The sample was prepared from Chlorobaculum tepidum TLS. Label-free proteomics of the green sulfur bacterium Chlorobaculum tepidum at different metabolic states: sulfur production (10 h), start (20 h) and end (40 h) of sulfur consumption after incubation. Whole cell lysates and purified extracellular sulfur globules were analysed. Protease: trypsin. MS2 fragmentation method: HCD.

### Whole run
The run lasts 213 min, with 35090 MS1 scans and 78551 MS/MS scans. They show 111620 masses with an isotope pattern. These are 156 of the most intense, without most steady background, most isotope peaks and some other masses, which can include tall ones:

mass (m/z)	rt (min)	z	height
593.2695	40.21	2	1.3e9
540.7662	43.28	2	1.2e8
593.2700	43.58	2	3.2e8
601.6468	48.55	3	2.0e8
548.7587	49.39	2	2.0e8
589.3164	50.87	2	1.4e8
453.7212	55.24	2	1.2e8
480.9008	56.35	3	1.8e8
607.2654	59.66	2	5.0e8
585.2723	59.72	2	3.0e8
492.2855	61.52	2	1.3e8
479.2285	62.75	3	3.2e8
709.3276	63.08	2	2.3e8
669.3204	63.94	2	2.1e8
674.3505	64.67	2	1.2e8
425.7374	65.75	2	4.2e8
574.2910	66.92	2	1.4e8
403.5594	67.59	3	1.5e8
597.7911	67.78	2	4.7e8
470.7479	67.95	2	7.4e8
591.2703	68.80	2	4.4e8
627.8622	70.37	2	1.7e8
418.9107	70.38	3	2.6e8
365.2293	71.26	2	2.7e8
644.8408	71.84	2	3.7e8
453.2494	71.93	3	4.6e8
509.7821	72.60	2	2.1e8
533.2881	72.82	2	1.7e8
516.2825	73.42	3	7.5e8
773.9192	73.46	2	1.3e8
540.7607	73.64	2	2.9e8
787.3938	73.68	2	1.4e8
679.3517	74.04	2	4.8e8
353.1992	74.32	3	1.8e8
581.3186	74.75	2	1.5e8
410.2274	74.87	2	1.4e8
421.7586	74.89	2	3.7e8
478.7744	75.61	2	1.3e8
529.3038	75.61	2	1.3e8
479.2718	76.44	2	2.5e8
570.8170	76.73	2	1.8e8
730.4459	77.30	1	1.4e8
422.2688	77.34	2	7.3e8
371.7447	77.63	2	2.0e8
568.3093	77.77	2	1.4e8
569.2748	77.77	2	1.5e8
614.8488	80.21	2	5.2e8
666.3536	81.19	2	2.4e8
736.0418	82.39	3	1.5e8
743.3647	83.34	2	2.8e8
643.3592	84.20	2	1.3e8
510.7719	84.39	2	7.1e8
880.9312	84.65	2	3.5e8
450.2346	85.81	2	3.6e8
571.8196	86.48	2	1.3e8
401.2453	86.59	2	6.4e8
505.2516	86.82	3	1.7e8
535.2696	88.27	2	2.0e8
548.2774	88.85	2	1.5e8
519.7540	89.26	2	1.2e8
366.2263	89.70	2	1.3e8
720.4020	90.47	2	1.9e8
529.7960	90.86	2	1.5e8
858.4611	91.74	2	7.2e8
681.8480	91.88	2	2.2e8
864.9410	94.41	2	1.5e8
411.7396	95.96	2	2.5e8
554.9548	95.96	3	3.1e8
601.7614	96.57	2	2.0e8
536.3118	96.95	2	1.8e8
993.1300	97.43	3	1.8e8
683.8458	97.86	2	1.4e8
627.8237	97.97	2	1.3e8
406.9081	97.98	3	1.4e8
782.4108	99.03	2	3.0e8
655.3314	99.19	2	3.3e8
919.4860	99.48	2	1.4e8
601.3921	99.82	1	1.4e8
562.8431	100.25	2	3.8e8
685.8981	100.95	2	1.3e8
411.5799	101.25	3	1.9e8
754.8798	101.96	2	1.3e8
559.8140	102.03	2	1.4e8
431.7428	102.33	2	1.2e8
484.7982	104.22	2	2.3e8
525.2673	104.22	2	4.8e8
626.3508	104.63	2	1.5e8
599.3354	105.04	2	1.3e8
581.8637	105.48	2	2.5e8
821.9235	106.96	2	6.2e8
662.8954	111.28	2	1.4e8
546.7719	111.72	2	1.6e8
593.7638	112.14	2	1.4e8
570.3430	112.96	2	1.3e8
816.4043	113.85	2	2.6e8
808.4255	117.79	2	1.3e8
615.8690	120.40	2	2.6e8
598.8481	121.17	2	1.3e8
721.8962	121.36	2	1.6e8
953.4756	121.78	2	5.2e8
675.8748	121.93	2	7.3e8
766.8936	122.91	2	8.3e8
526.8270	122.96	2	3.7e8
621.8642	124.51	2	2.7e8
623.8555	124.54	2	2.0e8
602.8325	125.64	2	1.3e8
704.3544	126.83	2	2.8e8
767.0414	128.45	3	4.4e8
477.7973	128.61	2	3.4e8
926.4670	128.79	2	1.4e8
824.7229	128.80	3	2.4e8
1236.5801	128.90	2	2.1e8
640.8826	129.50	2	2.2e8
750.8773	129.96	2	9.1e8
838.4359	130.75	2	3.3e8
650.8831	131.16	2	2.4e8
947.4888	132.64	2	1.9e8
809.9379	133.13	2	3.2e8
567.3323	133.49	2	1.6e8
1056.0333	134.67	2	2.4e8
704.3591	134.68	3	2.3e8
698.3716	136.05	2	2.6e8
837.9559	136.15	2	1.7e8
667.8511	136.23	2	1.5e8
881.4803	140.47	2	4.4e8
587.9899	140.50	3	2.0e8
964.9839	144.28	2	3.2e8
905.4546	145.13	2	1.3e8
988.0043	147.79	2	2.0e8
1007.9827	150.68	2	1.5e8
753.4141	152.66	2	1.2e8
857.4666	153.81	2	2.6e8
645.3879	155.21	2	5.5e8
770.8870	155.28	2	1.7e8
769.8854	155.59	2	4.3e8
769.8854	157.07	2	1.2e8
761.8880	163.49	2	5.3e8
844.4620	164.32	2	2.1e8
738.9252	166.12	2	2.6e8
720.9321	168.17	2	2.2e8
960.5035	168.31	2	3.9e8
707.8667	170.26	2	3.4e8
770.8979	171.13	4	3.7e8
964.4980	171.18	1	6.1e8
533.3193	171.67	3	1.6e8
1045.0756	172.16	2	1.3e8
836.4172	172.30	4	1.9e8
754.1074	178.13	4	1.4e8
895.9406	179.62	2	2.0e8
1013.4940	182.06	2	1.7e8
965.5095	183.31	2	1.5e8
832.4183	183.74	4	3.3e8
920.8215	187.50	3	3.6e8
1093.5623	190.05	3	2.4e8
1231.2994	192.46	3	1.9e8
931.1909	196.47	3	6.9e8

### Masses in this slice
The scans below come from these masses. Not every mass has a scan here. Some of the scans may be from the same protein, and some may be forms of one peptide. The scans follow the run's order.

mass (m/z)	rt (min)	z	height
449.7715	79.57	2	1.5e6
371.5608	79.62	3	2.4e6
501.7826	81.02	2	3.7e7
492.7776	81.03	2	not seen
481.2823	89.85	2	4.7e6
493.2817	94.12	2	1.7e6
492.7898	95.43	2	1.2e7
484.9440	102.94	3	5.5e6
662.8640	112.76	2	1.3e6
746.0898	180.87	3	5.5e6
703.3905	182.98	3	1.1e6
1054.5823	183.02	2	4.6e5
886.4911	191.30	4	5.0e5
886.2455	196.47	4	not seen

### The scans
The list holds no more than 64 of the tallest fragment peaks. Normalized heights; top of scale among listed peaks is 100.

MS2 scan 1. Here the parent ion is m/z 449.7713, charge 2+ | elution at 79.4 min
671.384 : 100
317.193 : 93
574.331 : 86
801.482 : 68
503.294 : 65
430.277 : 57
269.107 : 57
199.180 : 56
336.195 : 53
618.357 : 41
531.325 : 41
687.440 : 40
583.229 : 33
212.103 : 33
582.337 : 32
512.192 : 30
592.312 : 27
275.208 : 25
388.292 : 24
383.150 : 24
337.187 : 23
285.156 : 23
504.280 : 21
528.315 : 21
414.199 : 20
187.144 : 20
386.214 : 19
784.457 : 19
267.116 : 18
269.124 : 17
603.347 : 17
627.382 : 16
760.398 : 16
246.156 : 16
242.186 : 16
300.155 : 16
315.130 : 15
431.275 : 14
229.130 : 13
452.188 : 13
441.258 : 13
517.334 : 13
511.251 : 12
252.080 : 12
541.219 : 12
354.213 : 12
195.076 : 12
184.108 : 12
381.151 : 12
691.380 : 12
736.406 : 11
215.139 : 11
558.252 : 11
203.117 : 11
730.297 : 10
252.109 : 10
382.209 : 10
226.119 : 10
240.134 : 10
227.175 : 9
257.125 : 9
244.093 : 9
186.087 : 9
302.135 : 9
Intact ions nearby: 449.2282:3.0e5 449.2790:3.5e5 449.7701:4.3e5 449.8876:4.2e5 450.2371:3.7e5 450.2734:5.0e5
Annotation: y2 at 275.208; y3 at 388.292; y4 at 517.334; y6 at 687.440; y7 at 801.482; b2 at 212.103; b3 at 269.124; b4 at 382.209; b5 at 511.251; y7-NH3 at 784.457; b2-NH3 at 195.076; a2 at 184.108; a4 at 354.213; precursor-NH3++ at 441.258
Assignment: PNGLELKK
Est. probability: 99%
Protein: Gamma-glutamyl phosphate reductase (proA, Q8KCE9)

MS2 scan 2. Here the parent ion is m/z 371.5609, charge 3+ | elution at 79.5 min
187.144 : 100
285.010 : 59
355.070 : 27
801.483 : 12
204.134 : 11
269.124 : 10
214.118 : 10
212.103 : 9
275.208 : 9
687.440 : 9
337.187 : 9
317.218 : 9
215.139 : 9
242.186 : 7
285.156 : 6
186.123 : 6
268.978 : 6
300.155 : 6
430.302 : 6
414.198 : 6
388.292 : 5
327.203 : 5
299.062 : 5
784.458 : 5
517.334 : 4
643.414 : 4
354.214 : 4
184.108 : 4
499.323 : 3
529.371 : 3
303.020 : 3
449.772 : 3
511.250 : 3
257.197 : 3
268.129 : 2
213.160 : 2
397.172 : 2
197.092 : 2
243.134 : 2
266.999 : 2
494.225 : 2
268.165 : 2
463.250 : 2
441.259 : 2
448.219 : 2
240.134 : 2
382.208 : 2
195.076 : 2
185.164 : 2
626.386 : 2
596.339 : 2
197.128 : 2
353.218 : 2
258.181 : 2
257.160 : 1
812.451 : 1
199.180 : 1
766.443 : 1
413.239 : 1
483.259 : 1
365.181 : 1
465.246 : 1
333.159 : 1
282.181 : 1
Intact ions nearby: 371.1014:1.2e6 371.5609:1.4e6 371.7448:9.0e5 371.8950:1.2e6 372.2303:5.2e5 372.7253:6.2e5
Against scan 1, the neutral mass is about 214.13 Da heavier. Recurring here: scan 1's y2, y3, y4, y6 and y7. Shifted by that mass: scan 1's b3 to 483.259 (b5 here), b4 to 596.339 (b6 here).
Annotation: y2 at 275.208; y3 at 388.292; y4 at 517.334; y6 at 687.440; y7 at 801.483; y8++ at 449.772; b2 at 215.139; b5 at 483.259; b6 at 596.339; y2-H2O at 257.197; y2-NH3 at 258.181; y4-H2O at 499.323; y7-NH3 at 784.458; y8-NH3++ at 441.259; b2-H2O at 197.128; b5-H2O at 465.246; a2 at 187.144; int PNG at 269.124; int NGL at 285.156; int GLE at 300.155; int LPNG at 382.208; int GLEL at 413.239; int NGLE at 414.198; int PNGLE at 511.250
Assignment: TLPNGLELKK
Est. probability: 99%
Protein: Gamma-glutamyl phosphate reductase (proA, Q8KCE9)
Probably mixed in: VNVLLGK (2+, m/z 371.74): y2 at 204.134; b2 at 214.118; y3 at 317.218; y4 at 430.302; y5 at 529.371; y6 at 643.414

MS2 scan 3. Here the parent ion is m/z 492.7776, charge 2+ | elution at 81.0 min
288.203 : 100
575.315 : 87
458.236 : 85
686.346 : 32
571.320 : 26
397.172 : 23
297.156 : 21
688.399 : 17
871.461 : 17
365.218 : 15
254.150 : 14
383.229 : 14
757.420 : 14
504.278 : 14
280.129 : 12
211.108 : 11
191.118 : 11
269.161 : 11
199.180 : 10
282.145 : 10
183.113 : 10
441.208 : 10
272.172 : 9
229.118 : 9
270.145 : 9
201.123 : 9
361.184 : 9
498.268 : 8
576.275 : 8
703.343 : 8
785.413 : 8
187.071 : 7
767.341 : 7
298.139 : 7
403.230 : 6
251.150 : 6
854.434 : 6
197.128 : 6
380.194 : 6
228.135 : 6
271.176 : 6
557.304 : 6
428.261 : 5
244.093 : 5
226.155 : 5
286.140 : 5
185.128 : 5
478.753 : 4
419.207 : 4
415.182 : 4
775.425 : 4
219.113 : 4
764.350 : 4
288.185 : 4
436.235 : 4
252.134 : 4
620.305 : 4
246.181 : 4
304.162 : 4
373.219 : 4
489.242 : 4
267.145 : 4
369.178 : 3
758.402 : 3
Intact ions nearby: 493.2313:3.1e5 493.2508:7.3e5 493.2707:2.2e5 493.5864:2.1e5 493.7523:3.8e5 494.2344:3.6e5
Annotation: y2 at 288.203; y3 at 403.230; y4 at 504.278; y5 at 575.315; y6 at 688.399; y7 at 757.420; y8 at 871.461; y8++ at 436.235; b2 at 228.135; b3 at 297.156; y2-NH3 at 271.176; y5-H2O at 557.304; y8-NH3 at 854.434; b2-NH3 at 211.108; b3-NH3 at 280.129; a3 at 269.161; int S[-18.0106]I at 183.113; int IA at 185.128; int DL-CO at 201.123; int DL at 229.118; int S[-18.0106]IA at 254.150
Assignment: LNS[-18.0106]IATDLR
Est. probability: 90%
Protein: Gamma-glutamyl phosphate reductase (proA, Q8KCE9)

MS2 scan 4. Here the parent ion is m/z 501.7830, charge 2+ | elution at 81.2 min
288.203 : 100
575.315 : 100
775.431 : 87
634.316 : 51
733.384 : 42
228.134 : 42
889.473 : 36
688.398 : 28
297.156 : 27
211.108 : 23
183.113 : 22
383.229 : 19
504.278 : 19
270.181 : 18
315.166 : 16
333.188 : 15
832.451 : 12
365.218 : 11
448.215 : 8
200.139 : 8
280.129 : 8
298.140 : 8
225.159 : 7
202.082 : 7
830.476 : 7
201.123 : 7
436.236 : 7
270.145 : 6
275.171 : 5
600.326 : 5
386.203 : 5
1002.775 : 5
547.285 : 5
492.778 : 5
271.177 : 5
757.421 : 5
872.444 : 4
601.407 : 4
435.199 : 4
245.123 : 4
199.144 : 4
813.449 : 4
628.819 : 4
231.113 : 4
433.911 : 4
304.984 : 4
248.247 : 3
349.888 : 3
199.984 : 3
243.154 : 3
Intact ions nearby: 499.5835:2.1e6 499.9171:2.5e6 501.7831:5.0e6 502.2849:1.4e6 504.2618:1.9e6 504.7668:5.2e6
Relative to scan 3, the neutral mass is about 18.01 Da heavier. Recurring here: that scan's b2, y2, y4, y5 and y6. Moved by the same mass: scan 3's b3 to 315.166, y7 to 775.431, y8 to 889.473.
Annotation: y2 at 288.203; y4 at 504.278; y5 at 575.315; y6 at 688.398; y7 at 775.431; y8 at 889.473; b2 at 228.134; b3 at 315.166; y2-NH3 at 271.177; y3-NH3 at 386.203; y7-H2O at 757.421; y8-NH3 at 872.444; y8-H2O++ at 436.236; b2-NH3 at 211.108; b3-H2O at 297.156; b3-NH3 at 298.140; a2 at 200.139; precursor-H2O++ at 492.778; int SI-H2O at 183.113; int SI at 201.123; int NS at 202.082
Assignment: LNSIATDLR
Est. probability: 99%
Protein: Gamma-glutamyl phosphate reductase (proA, Q8KCE9)

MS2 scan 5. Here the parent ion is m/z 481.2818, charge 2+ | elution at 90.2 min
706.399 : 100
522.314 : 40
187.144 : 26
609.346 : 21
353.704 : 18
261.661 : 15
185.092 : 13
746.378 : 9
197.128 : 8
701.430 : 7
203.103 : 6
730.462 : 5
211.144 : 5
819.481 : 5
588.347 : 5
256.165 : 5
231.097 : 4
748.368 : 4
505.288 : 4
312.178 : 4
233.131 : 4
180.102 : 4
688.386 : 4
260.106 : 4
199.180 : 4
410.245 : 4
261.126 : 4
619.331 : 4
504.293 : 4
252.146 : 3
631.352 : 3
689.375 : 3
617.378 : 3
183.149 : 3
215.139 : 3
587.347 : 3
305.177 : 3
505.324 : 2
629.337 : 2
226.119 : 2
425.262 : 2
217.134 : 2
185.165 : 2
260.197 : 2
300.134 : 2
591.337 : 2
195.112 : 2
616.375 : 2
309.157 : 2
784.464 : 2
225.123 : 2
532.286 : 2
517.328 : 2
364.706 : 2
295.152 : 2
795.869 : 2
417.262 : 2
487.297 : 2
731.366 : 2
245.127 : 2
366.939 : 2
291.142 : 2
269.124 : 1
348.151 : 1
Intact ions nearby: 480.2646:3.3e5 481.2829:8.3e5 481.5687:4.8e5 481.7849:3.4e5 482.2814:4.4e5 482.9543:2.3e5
Annotation: y2 at 312.178; y3 at 425.262; y4 at 522.314; y4++ at 261.661; y5 at 609.346; y5++ at 305.177; y6 at 706.399; y6++ at 353.704; y7 at 819.481; y7++ at 410.245; b3 at 256.165; y2-NH3 at 295.152; y4-NH3 at 505.288; y5-H2O at 591.337; y6-H2O at 688.386; y6-NH3 at 689.375; int LP-CO at 183.149; int PS at 185.092; int LP at 211.144; int PSPLH at 532.286
Assignment: AALPSPLHR
Est. probability: 99%
Protein: Gamma-glutamyl phosphate reductase (proA, Q8KCE9)

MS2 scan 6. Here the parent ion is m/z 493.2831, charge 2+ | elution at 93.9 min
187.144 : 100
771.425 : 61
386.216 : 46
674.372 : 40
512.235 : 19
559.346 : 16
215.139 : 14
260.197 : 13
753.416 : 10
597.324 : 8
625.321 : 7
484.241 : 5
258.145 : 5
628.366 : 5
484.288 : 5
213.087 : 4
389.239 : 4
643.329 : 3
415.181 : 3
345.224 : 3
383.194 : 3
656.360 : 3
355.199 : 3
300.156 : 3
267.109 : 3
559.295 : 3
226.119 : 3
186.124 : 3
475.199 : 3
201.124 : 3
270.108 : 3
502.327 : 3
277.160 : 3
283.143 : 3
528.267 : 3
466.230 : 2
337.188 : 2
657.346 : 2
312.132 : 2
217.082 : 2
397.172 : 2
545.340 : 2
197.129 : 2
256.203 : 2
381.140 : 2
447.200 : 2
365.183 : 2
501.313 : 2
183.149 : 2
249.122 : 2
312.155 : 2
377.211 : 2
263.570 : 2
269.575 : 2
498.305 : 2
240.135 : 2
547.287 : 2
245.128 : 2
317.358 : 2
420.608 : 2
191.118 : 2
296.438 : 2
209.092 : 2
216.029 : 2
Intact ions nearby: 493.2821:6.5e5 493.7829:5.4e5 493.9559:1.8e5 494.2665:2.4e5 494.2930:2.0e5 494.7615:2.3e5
Against scan 2, the neutral mass is about 127.11 Da lighter. The peaks in common include scan 2's b2. Shifted by that mass, divided by the ion's charge: scan 2's y7 to 674.372 (y6 here), y8++ to 386.216 (y7++ here).
Annotation: y2 at 260.197; y3 at 389.239; y4 at 502.327; y5 at 559.346; y6 at 674.372; y7 at 771.425; y7++ at 386.216; b2 at 215.139; b5 at 484.241; b6 at 597.324; y6-H2O at 656.360; y6-NH3 at 657.346; y7-H2O at 753.416; y7-H2O++ at 377.211; b2-H2O at 197.129; b5-H2O at 466.230; a2 at 187.144; int PN[+0.9840] at 213.087; int PN[+0.9840]G at 270.108; int GLE at 300.156; int LPN[+0.9840]G at 383.194; int N[+0.9840]GLE at 415.181; int PN[+0.9840]GLE at 512.235; int PN[+0.9840]GLEL at 625.321
Assignment: TLPN[+0.9840]GLELK
Est. probability: 99%
Protein: Gamma-glutamyl phosphate reductase (proA, Q8KCE9)

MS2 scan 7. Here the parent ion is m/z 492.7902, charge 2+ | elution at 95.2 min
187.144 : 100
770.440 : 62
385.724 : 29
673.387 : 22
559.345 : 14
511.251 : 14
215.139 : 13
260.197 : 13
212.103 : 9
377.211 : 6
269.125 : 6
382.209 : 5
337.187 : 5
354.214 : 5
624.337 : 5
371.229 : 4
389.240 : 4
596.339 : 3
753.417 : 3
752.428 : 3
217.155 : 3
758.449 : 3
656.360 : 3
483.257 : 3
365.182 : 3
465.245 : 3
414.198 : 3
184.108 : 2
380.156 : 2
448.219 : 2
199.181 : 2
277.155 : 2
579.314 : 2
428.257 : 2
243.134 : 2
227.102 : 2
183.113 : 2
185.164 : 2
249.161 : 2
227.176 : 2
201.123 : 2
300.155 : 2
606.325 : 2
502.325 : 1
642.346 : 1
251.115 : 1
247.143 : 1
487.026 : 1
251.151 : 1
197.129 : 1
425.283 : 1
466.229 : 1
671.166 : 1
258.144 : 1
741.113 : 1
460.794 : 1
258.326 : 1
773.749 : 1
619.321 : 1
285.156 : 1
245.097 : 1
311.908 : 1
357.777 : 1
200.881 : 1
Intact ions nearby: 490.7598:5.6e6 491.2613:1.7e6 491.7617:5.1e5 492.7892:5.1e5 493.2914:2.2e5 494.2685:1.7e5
Against scan 6, this peptide measures about 0.99 Da lighter. Recurring here: scan 6's b2, y2, y3, y4 and y5. Shifted by that mass, divided by the ion's charge: that scan's b5 to 483.257, b6 to 596.339, y6 to 673.387, y7 to 770.440, y7++ to 385.724.
Annotation: y2 at 260.197; y3 at 389.240; y4 at 502.325; y5 at 559.345; y6 at 673.387; y7 at 770.440; y7++ at 385.724; b2 at 215.139; b5 at 483.257; b6 at 596.339; y3-H2O at 371.229; y6-NH3 at 656.360; y7-H2O at 752.428; y7-NH3 at 753.417; y7-NH3++ at 377.211; b2-H2O at 197.129; b5-H2O at 465.245; b5-NH3 at 466.229; b6-NH3 at 579.314; a2 at 187.144; int PN-CO at 184.108; int PN at 212.103; int LE at 243.134; int PNG at 269.125; int NGL at 285.156; int GLE at 300.155; int LPNG at 382.209; int NGLE at 414.198; int PNGLE at 511.251; int PNGLEL at 624.337
Assignment: TLPNGLELK
Est. probability: 99%
Protein: Gamma-glutamyl phosphate reductase (proA, Q8KCE9)

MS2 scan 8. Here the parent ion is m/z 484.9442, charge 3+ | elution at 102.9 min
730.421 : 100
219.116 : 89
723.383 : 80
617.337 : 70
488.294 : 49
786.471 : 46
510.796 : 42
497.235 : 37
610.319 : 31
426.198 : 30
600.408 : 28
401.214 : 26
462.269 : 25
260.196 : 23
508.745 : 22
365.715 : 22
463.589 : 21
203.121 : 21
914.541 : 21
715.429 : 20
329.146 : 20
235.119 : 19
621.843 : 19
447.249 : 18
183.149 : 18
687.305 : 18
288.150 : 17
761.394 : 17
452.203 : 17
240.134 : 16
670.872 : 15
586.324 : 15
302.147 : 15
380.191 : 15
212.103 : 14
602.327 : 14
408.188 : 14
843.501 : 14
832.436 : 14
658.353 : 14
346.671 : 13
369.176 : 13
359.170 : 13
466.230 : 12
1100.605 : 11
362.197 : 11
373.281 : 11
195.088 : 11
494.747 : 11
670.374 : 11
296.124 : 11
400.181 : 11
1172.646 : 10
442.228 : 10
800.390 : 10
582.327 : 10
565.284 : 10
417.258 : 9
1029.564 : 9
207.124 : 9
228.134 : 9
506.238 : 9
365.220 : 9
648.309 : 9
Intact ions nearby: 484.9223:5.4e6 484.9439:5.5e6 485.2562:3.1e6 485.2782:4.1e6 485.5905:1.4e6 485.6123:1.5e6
Annotation: y3 at 417.258; y4 at 488.294; y5 at 617.337; y6 at 730.421; y6++ at 365.715; y7 at 843.501; y8 at 914.541; y9 at 1029.564; y10 at 1100.605; y11++ at 586.324; y12++ at 621.843; y13++ at 670.374; y13+++ at 447.249; b7 at 610.319; a2 at 183.149; a7 at 582.327; int PAA at 240.134; int AAAD at 329.146; int PAAAD at 426.198; int PAAADA at 497.235; y13++ M+1 at 670.872
Assignment: IPAAADAILEANRK
Est. probability: 99%
Protein: Gamma-glutamyl phosphate reductase (proA, Q8KCE9)

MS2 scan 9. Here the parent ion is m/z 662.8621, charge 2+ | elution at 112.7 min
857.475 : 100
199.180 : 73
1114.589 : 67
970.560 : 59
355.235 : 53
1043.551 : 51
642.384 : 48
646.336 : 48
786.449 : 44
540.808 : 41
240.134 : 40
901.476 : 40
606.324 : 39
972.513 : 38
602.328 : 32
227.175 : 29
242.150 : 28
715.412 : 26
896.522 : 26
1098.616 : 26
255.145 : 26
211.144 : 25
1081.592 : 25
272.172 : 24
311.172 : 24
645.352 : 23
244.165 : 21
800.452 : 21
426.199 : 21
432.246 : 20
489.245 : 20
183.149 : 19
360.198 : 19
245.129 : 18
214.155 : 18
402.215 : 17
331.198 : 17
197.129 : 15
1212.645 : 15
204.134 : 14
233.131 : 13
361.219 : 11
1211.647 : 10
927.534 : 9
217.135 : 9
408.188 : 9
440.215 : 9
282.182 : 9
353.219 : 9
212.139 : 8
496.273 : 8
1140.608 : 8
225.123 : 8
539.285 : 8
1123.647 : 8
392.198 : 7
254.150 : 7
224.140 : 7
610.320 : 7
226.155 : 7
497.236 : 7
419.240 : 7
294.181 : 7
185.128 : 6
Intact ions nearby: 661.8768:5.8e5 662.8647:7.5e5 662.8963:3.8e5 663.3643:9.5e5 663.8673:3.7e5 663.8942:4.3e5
Against scan 8, the neutral mass is about 128.10 Da lighter. The peaks in common include scan 8's b7. Shifted by that mass: scan 8's y4 to 360.198 (y3 here), y5 to 489.245 (y4 here), y6 to 602.328 (y5 here), y7 to 715.412 (y6 here), y8 to 786.449 (y7 here).
Annotation: y3 at 360.198; y4 at 489.245; y5 at 602.328; y6 at 715.412; y7 at 786.449; y8 at 901.476; y9 at 972.513; y10 at 1043.551; y11 at 1114.589; y12 at 1211.647; y12++ at 606.324; b2 at 211.144; b3 at 282.182; b4 at 353.219; b6 at 539.285; b7 at 610.320; a2 at 183.149; int PAA at 240.134; int PAAA at 311.172; int PAAAD at 426.199; int PAAADA at 497.236; y12 M+1 at 1212.645
Assignment: IPAAADAILEANR
Est. probability: 99%
Protein: Gamma-glutamyl phosphate reductase (proA, Q8KCE9)
Probably mixed in: IIQLGGTPLTSPK (2+, m/z 662.90): b2 at 227.175; y2 at 244.165; y3 at 331.198; b3 at 355.235; y4 at 432.246; y6 at 642.384; y8 at 800.452; y9 at 857.475; y10 at 970.560; y11 at 1098.616

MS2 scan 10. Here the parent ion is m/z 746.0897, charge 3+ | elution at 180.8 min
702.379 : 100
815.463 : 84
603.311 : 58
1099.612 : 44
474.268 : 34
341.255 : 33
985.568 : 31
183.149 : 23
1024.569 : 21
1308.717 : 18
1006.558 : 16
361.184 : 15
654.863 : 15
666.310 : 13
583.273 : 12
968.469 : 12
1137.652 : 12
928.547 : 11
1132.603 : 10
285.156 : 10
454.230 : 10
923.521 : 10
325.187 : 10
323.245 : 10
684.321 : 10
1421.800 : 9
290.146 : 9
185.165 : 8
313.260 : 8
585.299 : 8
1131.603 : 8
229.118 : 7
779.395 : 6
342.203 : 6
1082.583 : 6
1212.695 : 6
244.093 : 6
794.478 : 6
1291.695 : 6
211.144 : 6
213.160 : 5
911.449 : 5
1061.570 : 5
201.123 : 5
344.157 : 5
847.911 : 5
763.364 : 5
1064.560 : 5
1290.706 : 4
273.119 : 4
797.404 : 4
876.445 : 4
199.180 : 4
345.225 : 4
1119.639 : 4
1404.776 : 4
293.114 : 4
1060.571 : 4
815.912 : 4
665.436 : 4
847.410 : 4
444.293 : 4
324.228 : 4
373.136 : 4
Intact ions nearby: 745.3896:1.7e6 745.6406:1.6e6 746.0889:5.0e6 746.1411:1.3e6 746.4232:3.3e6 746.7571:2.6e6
Annotation: y2 at 290.146; y3 at 361.184; y4 at 474.268; y5 at 603.311; y6 at 702.379; y7 at 815.463; y8 at 928.547; y9 at 985.568; y10 at 1099.612; y11 at 1212.695; b3 at 341.255; b6 at 665.436; b7 at 794.478; b8 at 923.521; b9 at 1024.569; b10 at 1137.652; b12 at 1308.717; b12++ at 654.863; b13 at 1421.800; y2-NH3 at 273.119; y3-NH3 at 344.157; y5-H2O at 585.299; y10-NH3 at 1082.583; b3-H2O at 323.245; b3-NH3 at 324.228; b4-NH3++ at 211.144; b9-H2O at 1006.558; b10-H2O at 1119.639; b12-H2O at 1290.706; b12-NH3 at 1291.695; b13-NH3 at 1404.776; a3 at 313.260; int IV-CO at 185.165; int VE-CO at 201.123; int IV at 213.160; int VE at 229.118; int NE at 244.093; int ING at 285.156; int PLN at 325.187; int LVE at 342.203; int NEE at 373.136; int PLNE at 454.230; int PLNEE at 583.273; int PLNEET at 684.321
Assignment: KIVPLNEETINGLLVELADR
Est. probability: 99%
Protein: Gamma-glutamyl phosphate reductase (proA, Q8KCE9)
Probably mixed in: YKDLQDIIAILGM[+15.9949]DELSDEDKLVVAR (4+, m/z 745.39): y3 at 345.225; y4 at 444.293; b6 at 763.364; b7 at 876.445; b9 at 1060.571; y10 at 1131.603

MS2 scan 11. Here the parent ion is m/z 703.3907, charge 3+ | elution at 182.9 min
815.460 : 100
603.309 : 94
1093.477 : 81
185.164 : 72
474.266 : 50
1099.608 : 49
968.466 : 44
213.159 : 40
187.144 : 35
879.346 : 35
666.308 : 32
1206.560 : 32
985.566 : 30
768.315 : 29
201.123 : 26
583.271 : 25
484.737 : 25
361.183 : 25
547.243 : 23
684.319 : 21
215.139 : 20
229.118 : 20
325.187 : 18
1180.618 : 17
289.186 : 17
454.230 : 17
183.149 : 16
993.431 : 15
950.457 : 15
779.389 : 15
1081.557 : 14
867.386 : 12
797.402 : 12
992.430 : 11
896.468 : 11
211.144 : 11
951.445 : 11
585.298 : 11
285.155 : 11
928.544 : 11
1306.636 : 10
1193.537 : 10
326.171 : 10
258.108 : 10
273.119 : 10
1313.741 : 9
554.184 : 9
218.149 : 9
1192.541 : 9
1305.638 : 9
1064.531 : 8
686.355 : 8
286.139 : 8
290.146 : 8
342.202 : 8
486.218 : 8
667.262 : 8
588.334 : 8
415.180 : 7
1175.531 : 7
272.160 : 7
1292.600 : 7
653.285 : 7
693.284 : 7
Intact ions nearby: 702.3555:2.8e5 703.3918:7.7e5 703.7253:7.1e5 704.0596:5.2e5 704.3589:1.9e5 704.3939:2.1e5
Compared with scan 10, this peptide measures about 128.10 Da lighter. The peaks in common include that scan's y2, y3, y4, y5, y7, y8, y9 and y10. Shifted by that mass: scan 10's b3 to 213.159 (b2 here), b9 to 896.468 (b8 here), b12 to 1180.618 (b11 here).
Annotation: y2 at 290.146; y3 at 361.183; y4 at 474.266; y5 at 603.309; y7 at 815.460; y8 at 928.544; y9 at 985.566; y10 at 1099.608; y12 at 1313.741; b2 at 213.159; b8 at 896.468; b11 at 1180.618; y2-NH3 at 273.119; y5-H2O at 585.298; a2 at 185.164; int ING at 285.155; int PLN at 325.187; int LVE at 342.202; int PLNE at 454.230; int LNEE at 486.218; int PLNEE at 583.271; int PLNEET at 684.319
Assignment: IVPLNEETINGLLVELADR
Est. probability: 99%
Protein: Gamma-glutamyl phosphate reductase (proA, Q8KCE9)

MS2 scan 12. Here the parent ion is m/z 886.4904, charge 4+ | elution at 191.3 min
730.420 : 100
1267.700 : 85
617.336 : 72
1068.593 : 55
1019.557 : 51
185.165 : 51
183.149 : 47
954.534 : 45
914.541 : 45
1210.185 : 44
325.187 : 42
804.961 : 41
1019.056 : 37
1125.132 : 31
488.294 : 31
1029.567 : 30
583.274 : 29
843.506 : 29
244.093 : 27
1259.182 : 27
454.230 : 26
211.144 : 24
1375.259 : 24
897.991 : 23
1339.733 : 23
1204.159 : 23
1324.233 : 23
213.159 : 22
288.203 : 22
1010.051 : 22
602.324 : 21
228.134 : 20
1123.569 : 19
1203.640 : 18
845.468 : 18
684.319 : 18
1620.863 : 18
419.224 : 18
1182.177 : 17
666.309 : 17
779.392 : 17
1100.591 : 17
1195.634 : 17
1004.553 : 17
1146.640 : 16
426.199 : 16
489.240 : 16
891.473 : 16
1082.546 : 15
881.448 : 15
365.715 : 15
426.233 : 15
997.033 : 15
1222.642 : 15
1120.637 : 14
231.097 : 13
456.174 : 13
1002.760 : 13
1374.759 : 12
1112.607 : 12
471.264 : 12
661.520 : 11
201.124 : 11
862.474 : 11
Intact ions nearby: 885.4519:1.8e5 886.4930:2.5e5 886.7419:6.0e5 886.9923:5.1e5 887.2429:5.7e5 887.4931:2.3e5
Against scan 8, the neutral mass is about 2090.12 Da heavier. The peaks in common include that scan's y4, y5, y6, y6++, y7, y8 and y9.
Annotation: y4 at 488.294; y5 at 617.336; y6 at 730.420; y6++ at 365.715; y7 at 843.506; y8 at 914.541; y9 at 1029.567; y13 at 1339.733; y15++ at 804.961; y16++ at 862.474; y17++ at 897.991; y18++ at 954.534; y19++ at 1019.056; y20++ at 1068.593; y21++ at 1125.132; y23++ at 1210.185; y24++ at 1267.700; y24+++ at 845.468; y25++ at 1324.233; y26++ at 1374.759; b2 at 213.159; b31++ at 1620.863; y4-NH3 at 471.264; y19-H2O++ at 1010.051; y24-NH3++ at 1259.182; a2 at 185.165; int PL-CO at 183.149; int PL at 211.144; int LN at 228.134; int ET at 231.097; int NE at 244.093; int PLN at 325.187; int PAAAD at 426.199; int PLNE at 454.230; int PLNEE at 583.274; int PLNEET at 684.319; y19++ M+1 at 1019.557; y26++ M+1 at 1375.259
Assignment: IVPLNEETIN[+0.9840]GLLVELADRIPAAADAILEANRK
Est. probability: 98%
Protein: Gamma-glutamyl phosphate reductase (proA, Q8KCE9)

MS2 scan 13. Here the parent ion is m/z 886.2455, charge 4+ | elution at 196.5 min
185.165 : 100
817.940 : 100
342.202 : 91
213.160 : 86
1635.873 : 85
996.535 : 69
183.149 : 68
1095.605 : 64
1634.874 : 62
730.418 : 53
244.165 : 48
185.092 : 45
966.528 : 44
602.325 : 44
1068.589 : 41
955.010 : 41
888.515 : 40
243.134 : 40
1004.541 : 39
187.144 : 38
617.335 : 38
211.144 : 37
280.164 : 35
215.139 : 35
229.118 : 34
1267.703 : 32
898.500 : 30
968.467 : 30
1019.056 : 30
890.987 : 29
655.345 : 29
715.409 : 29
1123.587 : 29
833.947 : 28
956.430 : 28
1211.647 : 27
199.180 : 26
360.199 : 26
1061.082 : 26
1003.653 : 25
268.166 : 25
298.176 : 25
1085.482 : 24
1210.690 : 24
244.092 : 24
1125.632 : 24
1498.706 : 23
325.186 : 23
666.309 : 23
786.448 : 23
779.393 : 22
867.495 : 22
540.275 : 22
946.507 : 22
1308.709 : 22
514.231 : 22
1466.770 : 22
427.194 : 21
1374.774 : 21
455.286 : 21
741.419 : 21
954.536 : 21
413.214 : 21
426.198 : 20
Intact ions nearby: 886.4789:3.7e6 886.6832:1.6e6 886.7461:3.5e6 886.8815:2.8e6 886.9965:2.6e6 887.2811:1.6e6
Relative to scan 9, the neutral mass is about 2217.24 Da heavier. Recurring here: scan 9's y3, y5, y6, y7 and y12.
Annotation: y3 at 360.199; y5 at 602.325; y6 at 715.409; y7 at 786.448; y12 at 1211.647; y16++ at 833.947; y18++ at 955.010; y19++ at 1004.541; y20++ at 1061.082; b12 at 1308.709; y18-NH3++ at 946.507; b4-NH3++ at 211.144; b11-H2O++ at 617.335
Assignment: KIVPLNEETINGLLVELADRIPAAADAILEANR
Est. probability: 75%
Competing matches: IVPLNEETINGLLVELADRIPAAADAILEANRK, 15%
Protein: Gamma-glutamyl phosphate reductase (proA, Q8KCE9), if the peptide is right

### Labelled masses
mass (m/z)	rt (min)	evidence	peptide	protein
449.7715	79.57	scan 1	PNGLELKK	proA
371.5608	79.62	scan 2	TLPNGLELKK	proA
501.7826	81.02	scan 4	LNSIATDLR	proA
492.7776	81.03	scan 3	LNS[-18.0106]IATDLR	proA
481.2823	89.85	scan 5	AALPSPLHR	proA
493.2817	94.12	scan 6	TLPN[+0.9840]GLELK	proA
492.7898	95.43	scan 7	TLPNGLELK	proA
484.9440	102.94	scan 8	IPAAADAILEANRK	proA
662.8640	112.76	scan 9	IPAAADAILEANR	proA
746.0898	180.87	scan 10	KIVPLNEETINGLLVELADR	proA
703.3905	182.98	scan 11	IVPLNEETINGLLVELADR	proA
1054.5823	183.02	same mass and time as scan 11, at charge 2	IVPLNEETINGLLVELADR	proA
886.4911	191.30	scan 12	IVPLNEETIN[+0.9840]GLLVELADRIPAAADAILEANRK	proA
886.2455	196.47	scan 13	KIVPLNEETINGLLVELADRIPAAADAILEANR (uncertain)	proA, if the peptide is right

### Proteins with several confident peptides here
- Scans 1, 2, 3, 4, 5, 6, 7, 8, 9, 10, 11 and 12: 10 peptides of Gamma-glutamyl phosphate reductase (proA, Q8KCE9). These scans cover residues 20-53, 75-83, 86-94 and 100-109 of its 420 residues. Scan 13 may belong here too.